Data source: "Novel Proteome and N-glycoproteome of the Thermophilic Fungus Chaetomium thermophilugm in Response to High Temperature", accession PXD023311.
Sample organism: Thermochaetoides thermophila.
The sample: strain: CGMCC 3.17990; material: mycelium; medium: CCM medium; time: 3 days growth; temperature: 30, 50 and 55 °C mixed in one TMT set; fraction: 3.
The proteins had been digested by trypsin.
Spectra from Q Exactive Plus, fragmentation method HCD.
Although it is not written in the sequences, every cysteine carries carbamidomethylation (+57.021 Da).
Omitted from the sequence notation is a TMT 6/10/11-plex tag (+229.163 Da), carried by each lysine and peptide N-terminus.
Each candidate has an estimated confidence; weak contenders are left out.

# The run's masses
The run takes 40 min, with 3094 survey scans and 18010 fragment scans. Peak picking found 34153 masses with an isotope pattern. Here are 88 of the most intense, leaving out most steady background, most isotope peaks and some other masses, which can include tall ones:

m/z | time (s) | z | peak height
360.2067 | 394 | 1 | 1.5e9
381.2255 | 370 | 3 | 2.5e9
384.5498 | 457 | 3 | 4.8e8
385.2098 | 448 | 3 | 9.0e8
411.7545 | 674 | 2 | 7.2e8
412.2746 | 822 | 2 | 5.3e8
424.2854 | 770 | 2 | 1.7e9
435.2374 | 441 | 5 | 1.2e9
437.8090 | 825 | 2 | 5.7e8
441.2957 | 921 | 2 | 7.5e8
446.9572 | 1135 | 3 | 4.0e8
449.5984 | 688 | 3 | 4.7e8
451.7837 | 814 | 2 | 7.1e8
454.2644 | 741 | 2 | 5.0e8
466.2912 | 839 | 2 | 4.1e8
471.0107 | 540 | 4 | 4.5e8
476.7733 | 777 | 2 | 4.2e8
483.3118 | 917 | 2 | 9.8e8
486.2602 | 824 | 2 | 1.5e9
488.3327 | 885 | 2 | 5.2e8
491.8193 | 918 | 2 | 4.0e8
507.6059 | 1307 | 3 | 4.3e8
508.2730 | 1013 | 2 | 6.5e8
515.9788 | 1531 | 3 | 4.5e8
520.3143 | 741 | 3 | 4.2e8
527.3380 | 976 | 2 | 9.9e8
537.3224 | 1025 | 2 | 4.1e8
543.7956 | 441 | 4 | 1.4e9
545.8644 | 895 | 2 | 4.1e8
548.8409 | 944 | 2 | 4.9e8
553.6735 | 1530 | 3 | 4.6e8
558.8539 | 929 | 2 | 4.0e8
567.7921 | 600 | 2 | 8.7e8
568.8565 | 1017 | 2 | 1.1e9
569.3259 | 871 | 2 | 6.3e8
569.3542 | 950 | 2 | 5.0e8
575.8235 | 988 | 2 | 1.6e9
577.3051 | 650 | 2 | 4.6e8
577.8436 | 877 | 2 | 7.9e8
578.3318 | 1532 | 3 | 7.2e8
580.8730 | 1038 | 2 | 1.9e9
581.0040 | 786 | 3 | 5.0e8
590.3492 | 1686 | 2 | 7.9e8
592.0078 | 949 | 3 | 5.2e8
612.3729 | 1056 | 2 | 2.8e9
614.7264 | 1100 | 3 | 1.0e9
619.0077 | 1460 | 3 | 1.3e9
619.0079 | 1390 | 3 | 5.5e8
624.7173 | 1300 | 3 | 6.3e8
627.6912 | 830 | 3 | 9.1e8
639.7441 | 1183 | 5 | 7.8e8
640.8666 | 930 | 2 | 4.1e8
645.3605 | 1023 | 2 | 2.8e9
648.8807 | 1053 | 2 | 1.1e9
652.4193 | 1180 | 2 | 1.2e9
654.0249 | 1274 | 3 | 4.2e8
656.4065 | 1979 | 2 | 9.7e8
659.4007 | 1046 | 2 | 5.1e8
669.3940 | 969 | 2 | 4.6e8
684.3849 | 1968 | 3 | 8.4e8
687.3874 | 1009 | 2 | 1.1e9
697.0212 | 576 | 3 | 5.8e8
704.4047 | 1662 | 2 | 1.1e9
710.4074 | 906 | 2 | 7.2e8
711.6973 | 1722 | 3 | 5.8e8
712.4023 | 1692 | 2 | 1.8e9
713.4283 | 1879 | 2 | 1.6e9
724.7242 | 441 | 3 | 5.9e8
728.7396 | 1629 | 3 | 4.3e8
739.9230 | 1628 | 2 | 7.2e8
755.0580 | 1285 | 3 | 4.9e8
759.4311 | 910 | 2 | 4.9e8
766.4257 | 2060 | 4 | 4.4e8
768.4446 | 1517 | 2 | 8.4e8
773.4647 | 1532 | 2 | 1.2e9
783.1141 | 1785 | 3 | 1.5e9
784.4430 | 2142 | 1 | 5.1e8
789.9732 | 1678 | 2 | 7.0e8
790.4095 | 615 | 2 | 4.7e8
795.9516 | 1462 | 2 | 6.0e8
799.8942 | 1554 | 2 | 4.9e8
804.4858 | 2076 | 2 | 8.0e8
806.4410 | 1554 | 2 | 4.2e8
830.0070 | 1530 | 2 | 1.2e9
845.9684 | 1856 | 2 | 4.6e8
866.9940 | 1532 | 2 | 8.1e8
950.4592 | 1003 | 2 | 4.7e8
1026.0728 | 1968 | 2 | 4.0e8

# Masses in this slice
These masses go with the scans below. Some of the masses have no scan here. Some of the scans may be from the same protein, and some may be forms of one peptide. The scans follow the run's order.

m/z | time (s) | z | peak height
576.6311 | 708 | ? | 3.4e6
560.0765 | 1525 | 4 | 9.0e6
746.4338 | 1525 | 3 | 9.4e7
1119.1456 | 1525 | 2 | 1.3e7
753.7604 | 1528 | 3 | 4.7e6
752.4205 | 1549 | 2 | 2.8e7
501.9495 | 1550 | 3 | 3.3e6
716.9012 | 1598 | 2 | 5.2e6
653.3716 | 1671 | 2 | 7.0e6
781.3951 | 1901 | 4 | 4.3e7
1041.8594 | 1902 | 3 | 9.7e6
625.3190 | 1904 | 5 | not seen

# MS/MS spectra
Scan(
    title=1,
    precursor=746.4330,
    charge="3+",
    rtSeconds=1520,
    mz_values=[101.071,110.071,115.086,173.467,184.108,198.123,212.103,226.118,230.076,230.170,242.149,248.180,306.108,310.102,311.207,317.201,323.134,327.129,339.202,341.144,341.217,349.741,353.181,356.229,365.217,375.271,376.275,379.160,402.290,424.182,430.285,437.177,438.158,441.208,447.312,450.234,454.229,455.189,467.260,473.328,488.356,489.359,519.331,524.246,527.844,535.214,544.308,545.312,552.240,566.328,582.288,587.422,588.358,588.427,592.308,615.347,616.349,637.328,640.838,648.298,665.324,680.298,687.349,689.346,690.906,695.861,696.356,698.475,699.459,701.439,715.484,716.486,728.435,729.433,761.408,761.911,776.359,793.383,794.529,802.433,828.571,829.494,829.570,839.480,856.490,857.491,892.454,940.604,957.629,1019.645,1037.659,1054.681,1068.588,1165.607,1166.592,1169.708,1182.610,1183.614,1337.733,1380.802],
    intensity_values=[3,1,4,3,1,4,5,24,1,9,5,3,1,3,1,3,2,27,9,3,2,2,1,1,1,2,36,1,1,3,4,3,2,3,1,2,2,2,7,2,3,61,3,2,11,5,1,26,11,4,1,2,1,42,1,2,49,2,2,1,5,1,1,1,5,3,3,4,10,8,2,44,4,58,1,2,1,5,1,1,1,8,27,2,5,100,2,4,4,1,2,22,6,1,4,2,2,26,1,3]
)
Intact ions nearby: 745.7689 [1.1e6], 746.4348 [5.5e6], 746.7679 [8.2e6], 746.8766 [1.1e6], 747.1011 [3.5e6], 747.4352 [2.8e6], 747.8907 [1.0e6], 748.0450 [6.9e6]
What it could be:
  SIDAIQPNDPQLQVIK - confident
Protein: Amidohydrolase-related domain-containing protein (CTHT_0019320, G0S318, Chaetomium thermophilum)
Ion assignments:
imm Q	101.071
int. PN-CO	184.108
int. QP-CO	198.123
int. PN	212.103
int. QP	226.118
int. ND	230.076
tag ion	230.170
int. IQ	242.149
b1	317.201
int. PND	327.129
int. IQP	339.202
int. DPQ	341.144
int. LQV	341.217
y1	376.275
a2	402.290
int. PNDP	424.182
b2	430.285
int. DPQL	454.229
int. QPND	455.189
int. PQLQ	467.260
y2	489.359
y7-NH3²⁺	519.331
y7²⁺	527.844
b3	545.312
int. PNDPQ	552.240
int. PQLQV	566.328
a4	588.358
y3	588.427
b4	616.349
int. PNDPQL	665.324
y10²⁺	690.906
y4-H2O	698.475
y4-NH3	699.459
a5	701.439
y4	716.486
b5	729.433
a6	829.494
y5	829.570
b6-H2O	839.480
b6	857.491
y6-NH3	940.604
y6	957.629
y7-NH3	1037.659
y7	1054.681
b8	1068.588
b9-H2O	1165.607
b9-NH3	1166.592
y8	1169.708
b9	1183.614
y10	1380.802

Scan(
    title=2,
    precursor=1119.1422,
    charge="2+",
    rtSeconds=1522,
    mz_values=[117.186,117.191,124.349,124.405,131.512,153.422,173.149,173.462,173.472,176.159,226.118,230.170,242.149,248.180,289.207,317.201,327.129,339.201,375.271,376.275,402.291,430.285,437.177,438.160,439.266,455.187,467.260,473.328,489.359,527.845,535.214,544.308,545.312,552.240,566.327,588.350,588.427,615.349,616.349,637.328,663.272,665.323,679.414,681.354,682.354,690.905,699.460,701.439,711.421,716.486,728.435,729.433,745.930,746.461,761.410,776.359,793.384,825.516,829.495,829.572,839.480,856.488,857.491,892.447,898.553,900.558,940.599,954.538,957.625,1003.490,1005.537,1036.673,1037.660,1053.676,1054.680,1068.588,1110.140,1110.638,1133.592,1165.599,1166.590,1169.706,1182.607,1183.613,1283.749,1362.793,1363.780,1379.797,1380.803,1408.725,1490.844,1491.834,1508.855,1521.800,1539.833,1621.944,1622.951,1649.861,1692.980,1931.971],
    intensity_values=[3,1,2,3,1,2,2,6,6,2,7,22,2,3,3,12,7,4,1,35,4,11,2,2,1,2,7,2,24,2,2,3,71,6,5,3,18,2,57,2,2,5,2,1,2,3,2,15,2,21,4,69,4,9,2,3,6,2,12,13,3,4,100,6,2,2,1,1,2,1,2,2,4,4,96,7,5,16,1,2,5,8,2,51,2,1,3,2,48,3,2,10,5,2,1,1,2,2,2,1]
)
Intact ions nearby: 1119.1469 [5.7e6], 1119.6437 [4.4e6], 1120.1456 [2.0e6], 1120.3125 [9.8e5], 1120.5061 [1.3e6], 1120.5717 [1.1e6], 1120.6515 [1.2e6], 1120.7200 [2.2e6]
Same neutral mass as scan 1, at another charge and at about the same time. The peaks in common include that scan's y3, y4, y5, y6, y7, y8, y10 and y10²⁺.
What it could be:
  SIDAIQPNDPQLQVIK - confident
Protein: Amidohydrolase-related domain-containing protein (CTHT_0019320, G0S318, Chaetomium thermophilum)
Ion assignments:
int. QP	226.118
tag ion	230.170
int. IQ	242.149
a1	289.207
b1	317.201
int. PND	327.129
int. IQP	339.201
y1	376.275
a2	402.291
b2	430.285
int. QPND	455.187
int. PQLQ	467.260
y2	489.359
b3	545.312
int. PNDPQ	552.240
int. PQLQV	566.327
a4	588.350
y3	588.427
b4	616.349
int. PNDPQL	665.323
int. PQLQVI	679.414
y10²⁺	690.905
y4-NH3	699.460
a5	701.439
b5-H2O	711.421
y4	716.486
b5	729.433
y11-H2O²⁺	745.930
a6	829.495
y5	829.572
b6-H2O	839.480
b6	857.491
y6-NH3	940.599
b7	954.538
y6	957.625
y7-NH3	1037.660
y7	1054.680
b8	1068.588
precursor-H2O²⁺	1110.140
precursor-NH3²⁺	1110.638
b9-H2O	1165.599
b9-NH3	1166.590
y8	1169.706
b9	1183.613
y9	1283.749
y10-H2O	1362.793
y10-NH3	1363.780
y10	1380.803
b11	1408.725
y11-H2O	1490.844
y11-NH3	1491.834
y11	1508.855
b12	1521.800
y12	1621.944
y12 iso1	1622.951
b13	1649.861
y13	1692.980

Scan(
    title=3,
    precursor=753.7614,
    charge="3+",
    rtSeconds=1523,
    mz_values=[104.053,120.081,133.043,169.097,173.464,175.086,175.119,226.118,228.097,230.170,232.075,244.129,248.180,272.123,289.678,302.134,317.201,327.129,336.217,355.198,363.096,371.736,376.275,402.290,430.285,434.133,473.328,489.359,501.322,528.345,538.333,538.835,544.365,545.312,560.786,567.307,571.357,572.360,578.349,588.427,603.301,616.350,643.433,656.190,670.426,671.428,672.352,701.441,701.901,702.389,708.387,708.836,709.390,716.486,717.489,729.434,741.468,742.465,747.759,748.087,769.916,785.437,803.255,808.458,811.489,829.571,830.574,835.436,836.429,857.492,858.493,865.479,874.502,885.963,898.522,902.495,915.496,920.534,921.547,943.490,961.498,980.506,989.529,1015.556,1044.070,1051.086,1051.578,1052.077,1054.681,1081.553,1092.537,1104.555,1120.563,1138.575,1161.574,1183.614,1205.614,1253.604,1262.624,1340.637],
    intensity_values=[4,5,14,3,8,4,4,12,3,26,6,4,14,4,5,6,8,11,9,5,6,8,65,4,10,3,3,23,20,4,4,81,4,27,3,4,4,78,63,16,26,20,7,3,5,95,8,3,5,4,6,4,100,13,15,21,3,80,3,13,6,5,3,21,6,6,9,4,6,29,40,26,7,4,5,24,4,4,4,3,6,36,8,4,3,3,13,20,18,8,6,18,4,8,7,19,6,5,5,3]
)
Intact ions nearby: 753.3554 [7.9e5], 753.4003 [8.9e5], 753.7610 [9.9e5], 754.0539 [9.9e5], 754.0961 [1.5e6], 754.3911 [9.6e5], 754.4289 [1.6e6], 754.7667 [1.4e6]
Against scan 1, the neutral mass is about 21.99 Da heavier. Recurring here: that scan's b5, b6, y1, y2, y3, y4, y5 and y7. Shifted by that mass, divided by the ion's charge: scan 1's y10²⁺ to 701.901.
What it could be:
  SIDAIQPNDPQLQVIK and a sodium ion in place of a proton (+21.982 Da), position not fixed by the fragments - probable
Protein: Amidohydrolase-related domain-containing protein (CTHT_0019320, G0S318, Chaetomium thermophilum)
Ion assignments:
tag ion	230.170
b1	317.201
y1	376.275
a2	402.290
b2	430.285
y2	489.359
b3	545.312
y3	588.427
b4	616.350
a5	701.441
y10²⁺	701.901
y4	716.486
b5	729.434
precursor-H2O³⁺	747.759
precursor-NH3³⁺	748.087
y5	829.571
b6	857.492
y14²⁺	915.496
y7	1054.681

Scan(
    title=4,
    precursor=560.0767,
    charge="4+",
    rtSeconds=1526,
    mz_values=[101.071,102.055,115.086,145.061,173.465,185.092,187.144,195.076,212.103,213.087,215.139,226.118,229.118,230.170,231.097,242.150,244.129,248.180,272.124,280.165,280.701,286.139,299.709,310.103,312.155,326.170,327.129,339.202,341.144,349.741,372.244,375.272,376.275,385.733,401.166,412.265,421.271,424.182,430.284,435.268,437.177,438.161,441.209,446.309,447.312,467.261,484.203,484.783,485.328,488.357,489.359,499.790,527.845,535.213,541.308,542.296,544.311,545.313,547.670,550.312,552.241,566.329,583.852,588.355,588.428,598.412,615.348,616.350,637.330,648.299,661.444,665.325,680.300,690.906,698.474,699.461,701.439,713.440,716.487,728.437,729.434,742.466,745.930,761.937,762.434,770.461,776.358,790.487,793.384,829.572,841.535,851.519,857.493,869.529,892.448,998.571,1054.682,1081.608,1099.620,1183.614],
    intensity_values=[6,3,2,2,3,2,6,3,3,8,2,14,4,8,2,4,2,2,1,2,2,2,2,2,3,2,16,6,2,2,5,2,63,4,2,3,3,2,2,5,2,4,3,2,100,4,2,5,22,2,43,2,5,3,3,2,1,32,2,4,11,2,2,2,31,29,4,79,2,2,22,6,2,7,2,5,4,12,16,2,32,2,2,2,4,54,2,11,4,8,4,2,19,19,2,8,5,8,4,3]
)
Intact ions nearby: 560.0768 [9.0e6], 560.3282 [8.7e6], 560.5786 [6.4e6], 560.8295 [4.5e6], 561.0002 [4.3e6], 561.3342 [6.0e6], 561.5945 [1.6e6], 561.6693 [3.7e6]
The same neutral mass as scan 1, in a different charge state and at about the same time. The peaks in common include scan 1's y1, y2, y3, y4, y5, y7, y7²⁺ and y10²⁺.
What it could be:
  SIDAIQPNDPQLQVIK - confident
Protein: Amidohydrolase-related domain-containing protein (CTHT_0019320, G0S318, Chaetomium thermophilum)
Ion assignments:
imm Q	101.071
tag ion	230.170
int. PND	327.129
int. IQP	339.202
int. DPQ	341.144
y1	376.275
int. PNDP	424.182
b2	430.284
int. PQLQ	467.261
y2	489.359
y7²⁺	527.845
b3	545.313
int. PNDPQ	552.241
int. PQLQV	566.329
a4	588.355
y3	588.428
b4	616.350
int. PNDPQL	665.325
y10²⁺	690.906
y4-H2O	698.474
y4-NH3	699.461
a5	701.439
y4	716.487
b5	729.434
y11-H2O²⁺	745.930
y5	829.572
b6	857.493
y7	1054.682
b9	1183.614

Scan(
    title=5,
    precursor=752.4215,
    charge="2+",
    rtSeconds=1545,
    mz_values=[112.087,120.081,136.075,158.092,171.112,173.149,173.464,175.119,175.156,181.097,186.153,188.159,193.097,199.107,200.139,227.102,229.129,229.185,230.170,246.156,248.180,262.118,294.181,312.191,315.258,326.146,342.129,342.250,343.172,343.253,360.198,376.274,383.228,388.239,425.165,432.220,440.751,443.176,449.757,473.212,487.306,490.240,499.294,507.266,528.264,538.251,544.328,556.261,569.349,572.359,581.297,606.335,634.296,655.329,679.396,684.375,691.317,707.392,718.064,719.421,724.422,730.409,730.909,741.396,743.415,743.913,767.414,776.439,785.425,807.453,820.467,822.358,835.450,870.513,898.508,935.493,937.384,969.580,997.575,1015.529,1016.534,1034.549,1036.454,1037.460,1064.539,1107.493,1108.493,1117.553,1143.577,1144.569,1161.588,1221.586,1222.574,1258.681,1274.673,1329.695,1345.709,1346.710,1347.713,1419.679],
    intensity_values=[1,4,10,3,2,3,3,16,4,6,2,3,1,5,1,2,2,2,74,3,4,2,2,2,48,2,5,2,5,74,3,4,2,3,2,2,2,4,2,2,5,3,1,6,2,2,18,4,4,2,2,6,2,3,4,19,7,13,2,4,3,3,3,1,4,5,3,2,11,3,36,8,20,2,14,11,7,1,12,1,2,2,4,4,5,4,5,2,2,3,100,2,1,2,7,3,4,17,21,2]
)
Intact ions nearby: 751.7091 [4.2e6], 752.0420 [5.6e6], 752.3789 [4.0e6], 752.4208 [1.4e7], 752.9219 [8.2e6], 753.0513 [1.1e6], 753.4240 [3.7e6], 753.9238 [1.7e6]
What it could be:
  LPEDTIVFNAR - confident
Protein: Amidohydrolase-related domain-containing protein (CTHT_0019320, G0S318, Chaetomium thermophilum)
Ion assignments:
imm R-NH3	112.087
imm F	120.081
y1-NH3	158.092
y1	175.119
int. PE-CO	199.107
int. PE	227.102
y2-NH3	229.129
tag ion	230.170
y2	246.156
int. FN	262.118
a1	315.258
int. PED	342.129
y3-NH3	343.172
b1	343.253
y3	360.198
int. VFNA	432.220
int. PEDT	443.176
y4-NH3	490.240
y4	507.266
int. PEDTI	556.261
b3	569.349
y10²⁺	581.297
y5	606.335
int. PEDTIV	655.329
b4	684.375
y6	719.421
precursor-H2O²⁺	743.415
precursor-NH3²⁺	743.913
b5-H2O	767.414
b5	785.425
y7	820.467
a6	870.513
b6	898.508
y8	935.493
a7	969.580
b7	997.575
y9	1064.539
y10-H2O	1143.577
y10-NH3	1144.569
y10	1161.588
b9	1258.681

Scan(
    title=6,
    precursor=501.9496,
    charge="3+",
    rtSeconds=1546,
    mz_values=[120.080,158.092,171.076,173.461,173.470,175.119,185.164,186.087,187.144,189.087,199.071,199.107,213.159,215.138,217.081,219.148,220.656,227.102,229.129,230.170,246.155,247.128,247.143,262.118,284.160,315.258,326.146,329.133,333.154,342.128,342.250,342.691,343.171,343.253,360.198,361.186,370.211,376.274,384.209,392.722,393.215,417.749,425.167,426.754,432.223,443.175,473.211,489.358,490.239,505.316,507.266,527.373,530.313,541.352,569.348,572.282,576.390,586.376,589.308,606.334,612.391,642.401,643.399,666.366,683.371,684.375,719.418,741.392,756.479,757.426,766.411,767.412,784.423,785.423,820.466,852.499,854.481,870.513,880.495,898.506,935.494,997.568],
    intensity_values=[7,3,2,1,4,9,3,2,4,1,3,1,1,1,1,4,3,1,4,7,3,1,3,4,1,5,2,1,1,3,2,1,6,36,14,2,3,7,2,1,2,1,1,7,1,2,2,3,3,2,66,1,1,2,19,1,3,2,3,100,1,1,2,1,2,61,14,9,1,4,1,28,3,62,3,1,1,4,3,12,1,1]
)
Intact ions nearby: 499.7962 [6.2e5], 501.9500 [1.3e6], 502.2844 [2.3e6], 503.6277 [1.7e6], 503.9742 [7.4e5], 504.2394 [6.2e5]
Same neutral mass as scan 5, at another charge and at about the same time. Recurring here: scan 5's y1, y2, y3, y4, y5, y6, y7 and y8.
What it could be:
  LPEDTIVFNAR - confident
Protein: Amidohydrolase-related domain-containing protein (CTHT_0019320, G0S318, Chaetomium thermophilum)
Ion assignments:
imm F	120.080
y1-NH3	158.092
y1	175.119
int. IV-CO	185.164
int. NA	186.087
int. TI-CO	187.144
int. DT-CO	189.087
int. DT-H2O	199.071
int. PE-CO	199.107
int. IV	213.159
int. TI	215.138
int. DT	217.081
int. VF-CO	219.148
int. PE	227.102
y2-NH3	229.129
tag ion	230.170
y2	246.155
int. VF	247.143
int. FN	262.118
a1	315.258
int. FNA	333.154
int. PED	342.128
y3-NH3	343.171
b1	343.253
y3	360.198
int. VFN	361.186
int. VFNA	432.223
int. PEDT	443.175
y4-NH3	490.239
y4	507.266
a3	541.352
b3	569.348
y5-NH3	589.308
y5	606.334
b4-H2O	666.366
b4	684.375
y6	719.418
a5	757.426
b5-H2O	767.412
b5	785.423
y7	820.466
a6	870.513
b6-H2O	880.495
b6	898.506
y8	935.494
b7	997.568

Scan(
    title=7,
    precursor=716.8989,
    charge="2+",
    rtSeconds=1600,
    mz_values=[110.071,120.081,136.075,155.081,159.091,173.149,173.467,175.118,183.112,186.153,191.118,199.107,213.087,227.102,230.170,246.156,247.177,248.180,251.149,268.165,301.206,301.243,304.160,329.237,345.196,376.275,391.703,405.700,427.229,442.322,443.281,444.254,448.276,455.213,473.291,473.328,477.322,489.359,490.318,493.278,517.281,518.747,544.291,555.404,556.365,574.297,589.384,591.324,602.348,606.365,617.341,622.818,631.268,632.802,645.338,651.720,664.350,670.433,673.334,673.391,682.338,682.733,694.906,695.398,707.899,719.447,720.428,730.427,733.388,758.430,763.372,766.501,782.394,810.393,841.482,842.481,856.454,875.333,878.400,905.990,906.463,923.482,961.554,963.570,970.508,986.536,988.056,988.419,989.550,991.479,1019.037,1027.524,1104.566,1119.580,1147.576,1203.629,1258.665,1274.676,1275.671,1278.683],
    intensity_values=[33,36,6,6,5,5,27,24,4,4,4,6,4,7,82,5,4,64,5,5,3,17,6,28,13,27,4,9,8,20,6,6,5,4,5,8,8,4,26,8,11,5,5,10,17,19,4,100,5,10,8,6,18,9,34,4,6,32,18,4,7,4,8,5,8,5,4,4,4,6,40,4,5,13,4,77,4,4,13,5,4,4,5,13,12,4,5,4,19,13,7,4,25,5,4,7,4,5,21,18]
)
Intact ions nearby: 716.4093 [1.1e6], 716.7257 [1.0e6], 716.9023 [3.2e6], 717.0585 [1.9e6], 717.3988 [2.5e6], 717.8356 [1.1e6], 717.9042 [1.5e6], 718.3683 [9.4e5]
What it could be:
  VLLDGDFPTAR - confident
Protein: Amidohydrolase-related domain-containing protein (CTHT_0019320, G0S318, Chaetomium thermophilum)
Ion assignments:
imm F	120.081
y1	175.118
tag ion	230.170
y2	246.156
a1	301.243
b1	329.237
y4-NH3	427.229
b2	442.322
y4	444.254
b3	555.404
y5-NH3	574.297
y5	591.324
b4	670.433
precursor-H2O²⁺	707.899
y7	763.372
b6	842.481
y8	878.400
a7	961.554
b7	989.550
y9	991.479
y10	1104.566

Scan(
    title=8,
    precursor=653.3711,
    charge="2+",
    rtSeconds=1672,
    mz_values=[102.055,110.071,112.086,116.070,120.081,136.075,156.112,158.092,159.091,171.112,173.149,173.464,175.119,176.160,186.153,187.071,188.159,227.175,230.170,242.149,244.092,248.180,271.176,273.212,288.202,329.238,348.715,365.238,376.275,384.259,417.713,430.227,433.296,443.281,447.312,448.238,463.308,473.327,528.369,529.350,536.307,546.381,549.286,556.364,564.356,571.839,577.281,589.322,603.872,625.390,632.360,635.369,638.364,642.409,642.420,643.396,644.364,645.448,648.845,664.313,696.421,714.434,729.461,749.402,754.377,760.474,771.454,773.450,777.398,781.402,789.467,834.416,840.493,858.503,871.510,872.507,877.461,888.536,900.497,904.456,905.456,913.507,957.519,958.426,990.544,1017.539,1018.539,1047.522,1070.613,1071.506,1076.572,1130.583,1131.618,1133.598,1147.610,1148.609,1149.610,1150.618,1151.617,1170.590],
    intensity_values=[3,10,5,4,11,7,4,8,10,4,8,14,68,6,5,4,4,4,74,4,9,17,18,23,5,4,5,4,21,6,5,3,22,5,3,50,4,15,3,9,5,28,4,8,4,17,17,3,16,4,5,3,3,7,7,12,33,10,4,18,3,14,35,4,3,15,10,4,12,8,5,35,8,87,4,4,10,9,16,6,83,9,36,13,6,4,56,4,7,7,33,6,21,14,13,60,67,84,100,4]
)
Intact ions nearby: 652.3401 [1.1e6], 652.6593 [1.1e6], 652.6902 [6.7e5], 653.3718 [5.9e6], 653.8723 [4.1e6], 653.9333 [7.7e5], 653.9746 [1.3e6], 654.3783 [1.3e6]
What it could be:
  W[Dioxidation]ESLGALLR - probable
Protein: Amidohydrolase-related domain-containing protein (CTHT_0019320, G0S318, Chaetomium thermophilum)
Ion assignments:
imm E	102.055
imm R-NH3	112.086
y1-NH3	158.092
imm W	159.091
y1	175.119
tag ion	230.170
int. LGA	242.149
y2-NH3	271.176
y2	288.202
y7²⁺	365.238
y3-NH3	384.259
b1	448.238
y5	529.350
a2	549.286
b2	577.281
precursor-H2O²⁺	644.364
b3	664.313
y7	729.461
a4	749.402
b4	777.398
b5	834.416
y8-H2O	840.493
y8	858.503
a6	877.461
b6	905.456
a7	990.544
b7	1018.539
b8	1131.618

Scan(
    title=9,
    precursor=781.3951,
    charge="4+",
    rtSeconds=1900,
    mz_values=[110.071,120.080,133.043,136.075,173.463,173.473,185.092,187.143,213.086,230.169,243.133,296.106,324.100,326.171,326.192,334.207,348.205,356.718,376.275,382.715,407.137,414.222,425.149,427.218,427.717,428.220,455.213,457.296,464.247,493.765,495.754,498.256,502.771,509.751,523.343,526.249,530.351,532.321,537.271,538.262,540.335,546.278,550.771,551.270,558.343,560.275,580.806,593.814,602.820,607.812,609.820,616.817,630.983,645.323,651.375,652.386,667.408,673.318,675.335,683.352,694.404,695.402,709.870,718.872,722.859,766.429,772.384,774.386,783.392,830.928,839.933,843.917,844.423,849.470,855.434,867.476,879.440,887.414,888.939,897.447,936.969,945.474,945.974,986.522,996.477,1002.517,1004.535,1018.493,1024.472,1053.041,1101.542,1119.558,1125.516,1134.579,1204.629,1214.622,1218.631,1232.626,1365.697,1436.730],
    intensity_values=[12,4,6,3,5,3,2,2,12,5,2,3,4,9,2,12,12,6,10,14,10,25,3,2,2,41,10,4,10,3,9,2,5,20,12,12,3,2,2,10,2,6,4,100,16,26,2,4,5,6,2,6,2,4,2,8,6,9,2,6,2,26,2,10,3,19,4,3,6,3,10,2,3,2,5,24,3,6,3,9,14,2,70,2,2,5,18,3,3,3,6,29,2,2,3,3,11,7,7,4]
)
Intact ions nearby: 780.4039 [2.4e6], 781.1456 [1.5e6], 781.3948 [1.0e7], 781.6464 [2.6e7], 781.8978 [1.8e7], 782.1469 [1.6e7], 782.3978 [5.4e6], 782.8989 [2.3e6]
What it could be:
  LNTHCYTIPDLEAFVDHTNEFK - probable
Protein: Amidohydrolase-related domain-containing protein (CTHT_0019320, G0S318, Chaetomium thermophilum)
Ion assignments:
imm H	110.071
imm F	120.080
imm C(cam)	133.043
imm Y	136.075
int. PD-CO	185.092
int. PD	213.086
tag ion	230.169
int. LE	243.133
int. CY-CO	296.106
int. CY	324.100
int. IPD	326.171
b4²⁺	348.205
y1	376.275
int. CYT-H2O	407.137
int. CYT	425.149
int. TIPD	427.218
b5²⁺	428.220
int. PDLE	455.213
b2	457.296
y6-H2O²⁺	493.765
y6²⁺	502.771
b6²⁺	509.751
y2	523.343
int. PDLEA	526.249
a3	530.351
b3-H2O	540.335
b7-H2O²⁺	551.270
b3	558.343
b7²⁺	560.275
b8-H2O²⁺	607.812
y8²⁺	609.820
b8²⁺	616.817
y14³⁺	630.983
y3	652.386
a4	667.408
int. PDLEAF	673.318
y9²⁺	683.352
b4	695.402
y10-H2O²⁺	709.870
y10²⁺	718.872
b10²⁺	722.859
y4	766.429
y11-H2O²⁺	774.386
y11²⁺	783.392
y12-H2O²⁺	830.928
y12²⁺	839.933
b12²⁺	843.917
b12²⁺ iso1	844.423
y5-H2O	849.470
b5	855.434
y5	867.476
b13²⁺	879.440
y13-NH3²⁺	888.939
y13²⁺	897.447
y14-H2O²⁺	936.969
y14²⁺	945.974
y6-H2O	986.522
y6	1004.535
b6	1018.493
y16²⁺	1053.041
b7-H2O	1101.542
y17²⁺	1134.579
a8	1204.629
b8-H2O	1214.622
y8	1218.631
b8	1232.626
y9	1365.697
y10	1436.730

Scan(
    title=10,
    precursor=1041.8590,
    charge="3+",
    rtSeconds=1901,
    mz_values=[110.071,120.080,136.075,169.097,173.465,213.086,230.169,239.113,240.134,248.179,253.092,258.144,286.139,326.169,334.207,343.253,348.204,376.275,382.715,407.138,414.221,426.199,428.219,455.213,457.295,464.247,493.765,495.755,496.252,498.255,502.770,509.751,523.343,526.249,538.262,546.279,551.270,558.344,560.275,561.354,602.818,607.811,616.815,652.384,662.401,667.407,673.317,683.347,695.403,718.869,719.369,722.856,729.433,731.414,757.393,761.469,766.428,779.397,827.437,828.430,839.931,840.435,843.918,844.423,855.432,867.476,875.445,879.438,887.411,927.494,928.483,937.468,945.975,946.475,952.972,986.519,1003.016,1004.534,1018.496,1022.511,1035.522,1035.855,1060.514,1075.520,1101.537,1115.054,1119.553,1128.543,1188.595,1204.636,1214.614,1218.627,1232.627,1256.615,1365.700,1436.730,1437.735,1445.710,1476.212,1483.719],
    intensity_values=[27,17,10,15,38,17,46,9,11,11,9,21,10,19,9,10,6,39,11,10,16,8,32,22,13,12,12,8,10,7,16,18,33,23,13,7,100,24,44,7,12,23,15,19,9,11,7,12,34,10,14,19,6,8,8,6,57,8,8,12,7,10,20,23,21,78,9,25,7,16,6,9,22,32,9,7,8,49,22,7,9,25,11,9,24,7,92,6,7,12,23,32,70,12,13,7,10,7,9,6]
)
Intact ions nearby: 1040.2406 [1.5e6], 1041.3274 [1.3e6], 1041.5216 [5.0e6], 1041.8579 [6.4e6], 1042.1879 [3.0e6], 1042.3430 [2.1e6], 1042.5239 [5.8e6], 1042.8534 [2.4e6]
What it could be:
  LNTHCYTIPDLEAFVDHTNEFK selected as M+1 - confident
Protein: Amidohydrolase-related domain-containing protein (CTHT_0019320, G0S318, Chaetomium thermophilum)
Ion assignments:
imm H	110.071
imm F	120.080
imm Y	136.075
int. PD	213.086
tag ion	230.169
int. TH	239.113
int. DH	253.092
int. IPD	326.169
b1	343.253
b4²⁺	348.204
y1	376.275
b5²⁺	428.219
int. PDLE	455.213
b2	457.295
y6-H2O²⁺	493.765
y6²⁺	502.770
b6²⁺	509.751
y2	523.343
int. PDLEA	526.249
b7-H2O²⁺	551.270
b3	558.344
b7²⁺	560.275
b8-H2O²⁺	607.811
b8²⁺	616.815
y3	652.384
a4	667.407
int. PDLEAF	673.317
y9²⁺	683.347
b4	695.403
y10²⁺	718.869
y10²⁺ iso1	719.369
b10²⁺	722.856
y4	766.428
b11²⁺	779.397
a5	827.437
y12²⁺	839.931
y12²⁺ iso1	840.435
b12²⁺	843.918
b12²⁺ iso1	844.423
b5	855.432
y5	867.476
b13²⁺	879.438
y14-NH3²⁺	937.468
y14²⁺	945.975
y14²⁺ iso1	946.475
b14²⁺	952.972
y6-H2O	986.519
y6	1004.534
b6	1018.496
precursor-H2O³⁺	1035.522
precursor-NH3³⁺	1035.855
b7-H2O	1101.537
b17²⁺	1128.543
a8	1204.636
b8-H2O	1214.614
y8	1218.627
b8	1232.627
y9	1365.700
y10	1436.730
y10 iso1	1437.735

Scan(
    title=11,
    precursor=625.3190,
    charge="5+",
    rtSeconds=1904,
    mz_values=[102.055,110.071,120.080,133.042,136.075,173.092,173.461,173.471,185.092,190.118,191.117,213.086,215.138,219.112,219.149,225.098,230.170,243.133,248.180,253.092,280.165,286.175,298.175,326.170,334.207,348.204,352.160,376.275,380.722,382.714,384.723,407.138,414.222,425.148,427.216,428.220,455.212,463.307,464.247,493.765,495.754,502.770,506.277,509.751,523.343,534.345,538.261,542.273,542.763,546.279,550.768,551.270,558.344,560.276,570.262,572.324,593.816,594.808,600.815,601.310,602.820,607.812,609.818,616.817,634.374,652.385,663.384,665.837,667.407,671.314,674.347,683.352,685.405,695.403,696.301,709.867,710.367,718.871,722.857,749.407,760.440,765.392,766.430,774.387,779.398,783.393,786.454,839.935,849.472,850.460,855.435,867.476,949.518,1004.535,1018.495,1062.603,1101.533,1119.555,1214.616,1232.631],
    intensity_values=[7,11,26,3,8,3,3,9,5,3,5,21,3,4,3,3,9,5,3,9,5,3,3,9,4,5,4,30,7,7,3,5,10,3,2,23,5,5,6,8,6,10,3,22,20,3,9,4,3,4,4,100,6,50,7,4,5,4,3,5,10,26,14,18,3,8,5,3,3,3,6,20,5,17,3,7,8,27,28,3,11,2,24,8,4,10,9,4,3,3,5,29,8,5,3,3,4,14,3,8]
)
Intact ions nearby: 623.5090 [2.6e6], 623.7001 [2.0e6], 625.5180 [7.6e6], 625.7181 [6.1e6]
Same neutral mass as scan 9, in a different charge state and at about the same time. The peaks in common include that scan's y5, y6, y6²⁺, y8²⁺, y9²⁺, y10²⁺, y11²⁺ and y12²⁺.
What it could be:
  LNTHCYTIPDLEAFVDHTNEFK - probable
  LNTHCYTIPDLEAFDVHTNEFK - unlikely
Protein: Amidohydrolase-related domain-containing protein (CTHT_0019320, G0S318, Chaetomium thermophilum)
Ion assignments for the first candidate:
imm E	102.055
imm H	110.071
imm F	120.080
imm C(cam)	133.042
imm Y	136.075
int. PD-CO	185.092
int. AF-CO	191.117
int. PD	213.086
int. TI	215.138
int. AF	219.112
int. DH-CO	225.098
tag ion	230.170
int. LE	243.133
int. DH	253.092
int. IPD	326.170
b4²⁺	348.204
int. VDH	352.160
y1	376.275
int. CYT-H2O	407.138
int. CYT	425.148
int. TIPD	427.216
b5²⁺	428.220
int. PDLE	455.212
y6-H2O²⁺	493.765
y6²⁺	502.770
b6²⁺	509.751
y2	523.343
b7-H2O²⁺	551.270
b3	558.344
b7²⁺	560.276
y8-H2O²⁺	600.815
y8-NH3²⁺	601.310
b8-H2O²⁺	607.812
y8²⁺	609.818
b8²⁺	616.817
y3-H2O	634.374
y3	652.385
a4	667.407
y9-H2O²⁺	674.347
y9²⁺	683.352
b4	695.403
y10-H2O²⁺	709.867
y10-H2O²⁺ iso1	710.367
y10²⁺	718.871
b10²⁺	722.857
y4-NH3	749.407
y4	766.430
y11-H2O²⁺	774.387
b11²⁺	779.398
y11²⁺	783.393
y12²⁺	839.935
y5-H2O	849.472
b5	855.435
y5	867.476
y6	1004.535
b6	1018.495
b7-H2O	1101.533
b8-H2O	1214.616
b8	1232.631

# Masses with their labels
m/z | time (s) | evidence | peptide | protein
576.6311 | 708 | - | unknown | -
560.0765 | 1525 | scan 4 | SIDAIQPNDPQLQVIK | Amidohydrolase-related domain-containing protein (G0S318)
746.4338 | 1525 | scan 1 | SIDAIQPNDPQLQVIK | Amidohydrolase-related domain-containing protein (G0S318)
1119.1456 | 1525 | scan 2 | SIDAIQPNDPQLQVIK | Amidohydrolase-related domain-containing protein (G0S318)
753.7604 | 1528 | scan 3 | SIDAIQPNDPQLQVIK plus a sodium ion in place of a proton (+21.982 Da), site not determined | Amidohydrolase-related domain-containing protein (G0S318)
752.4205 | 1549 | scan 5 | LPEDTIVFNAR | Amidohydrolase-related domain-containing protein (G0S318)
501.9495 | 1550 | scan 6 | LPEDTIVFNAR | Amidohydrolase-related domain-containing protein (G0S318)
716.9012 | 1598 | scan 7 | VLLDGDFPTAR | Amidohydrolase-related domain-containing protein (G0S318)
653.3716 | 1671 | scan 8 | W[Dioxidation]ESLGALLR | Amidohydrolase-related domain-containing protein (G0S318)
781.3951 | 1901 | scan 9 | LNTHCYTIPDLEAFVDHTNEFK | Amidohydrolase-related domain-containing protein (G0S318)
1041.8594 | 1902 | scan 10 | LNTHCYTIPDLEAFVDHTNEFK selected as M+1 | Amidohydrolase-related domain-containing protein (G0S318)
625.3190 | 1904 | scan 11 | LNTHCYTIPDLEAFVDHTNEFK | Amidohydrolase-related domain-containing protein (G0S318)

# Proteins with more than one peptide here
- Scans 1, 2, 3, 4, 5, 6, 7, 8, 9, 10 and 11: 5 peptides of Amidohydrolase-related domain-containing protein (CTHT_0019320, G0S318, Chaetomium thermophilum). These scans cover residues 172-182, 224-239, 361-369, 374-395 and 599-609 of its 984 residues.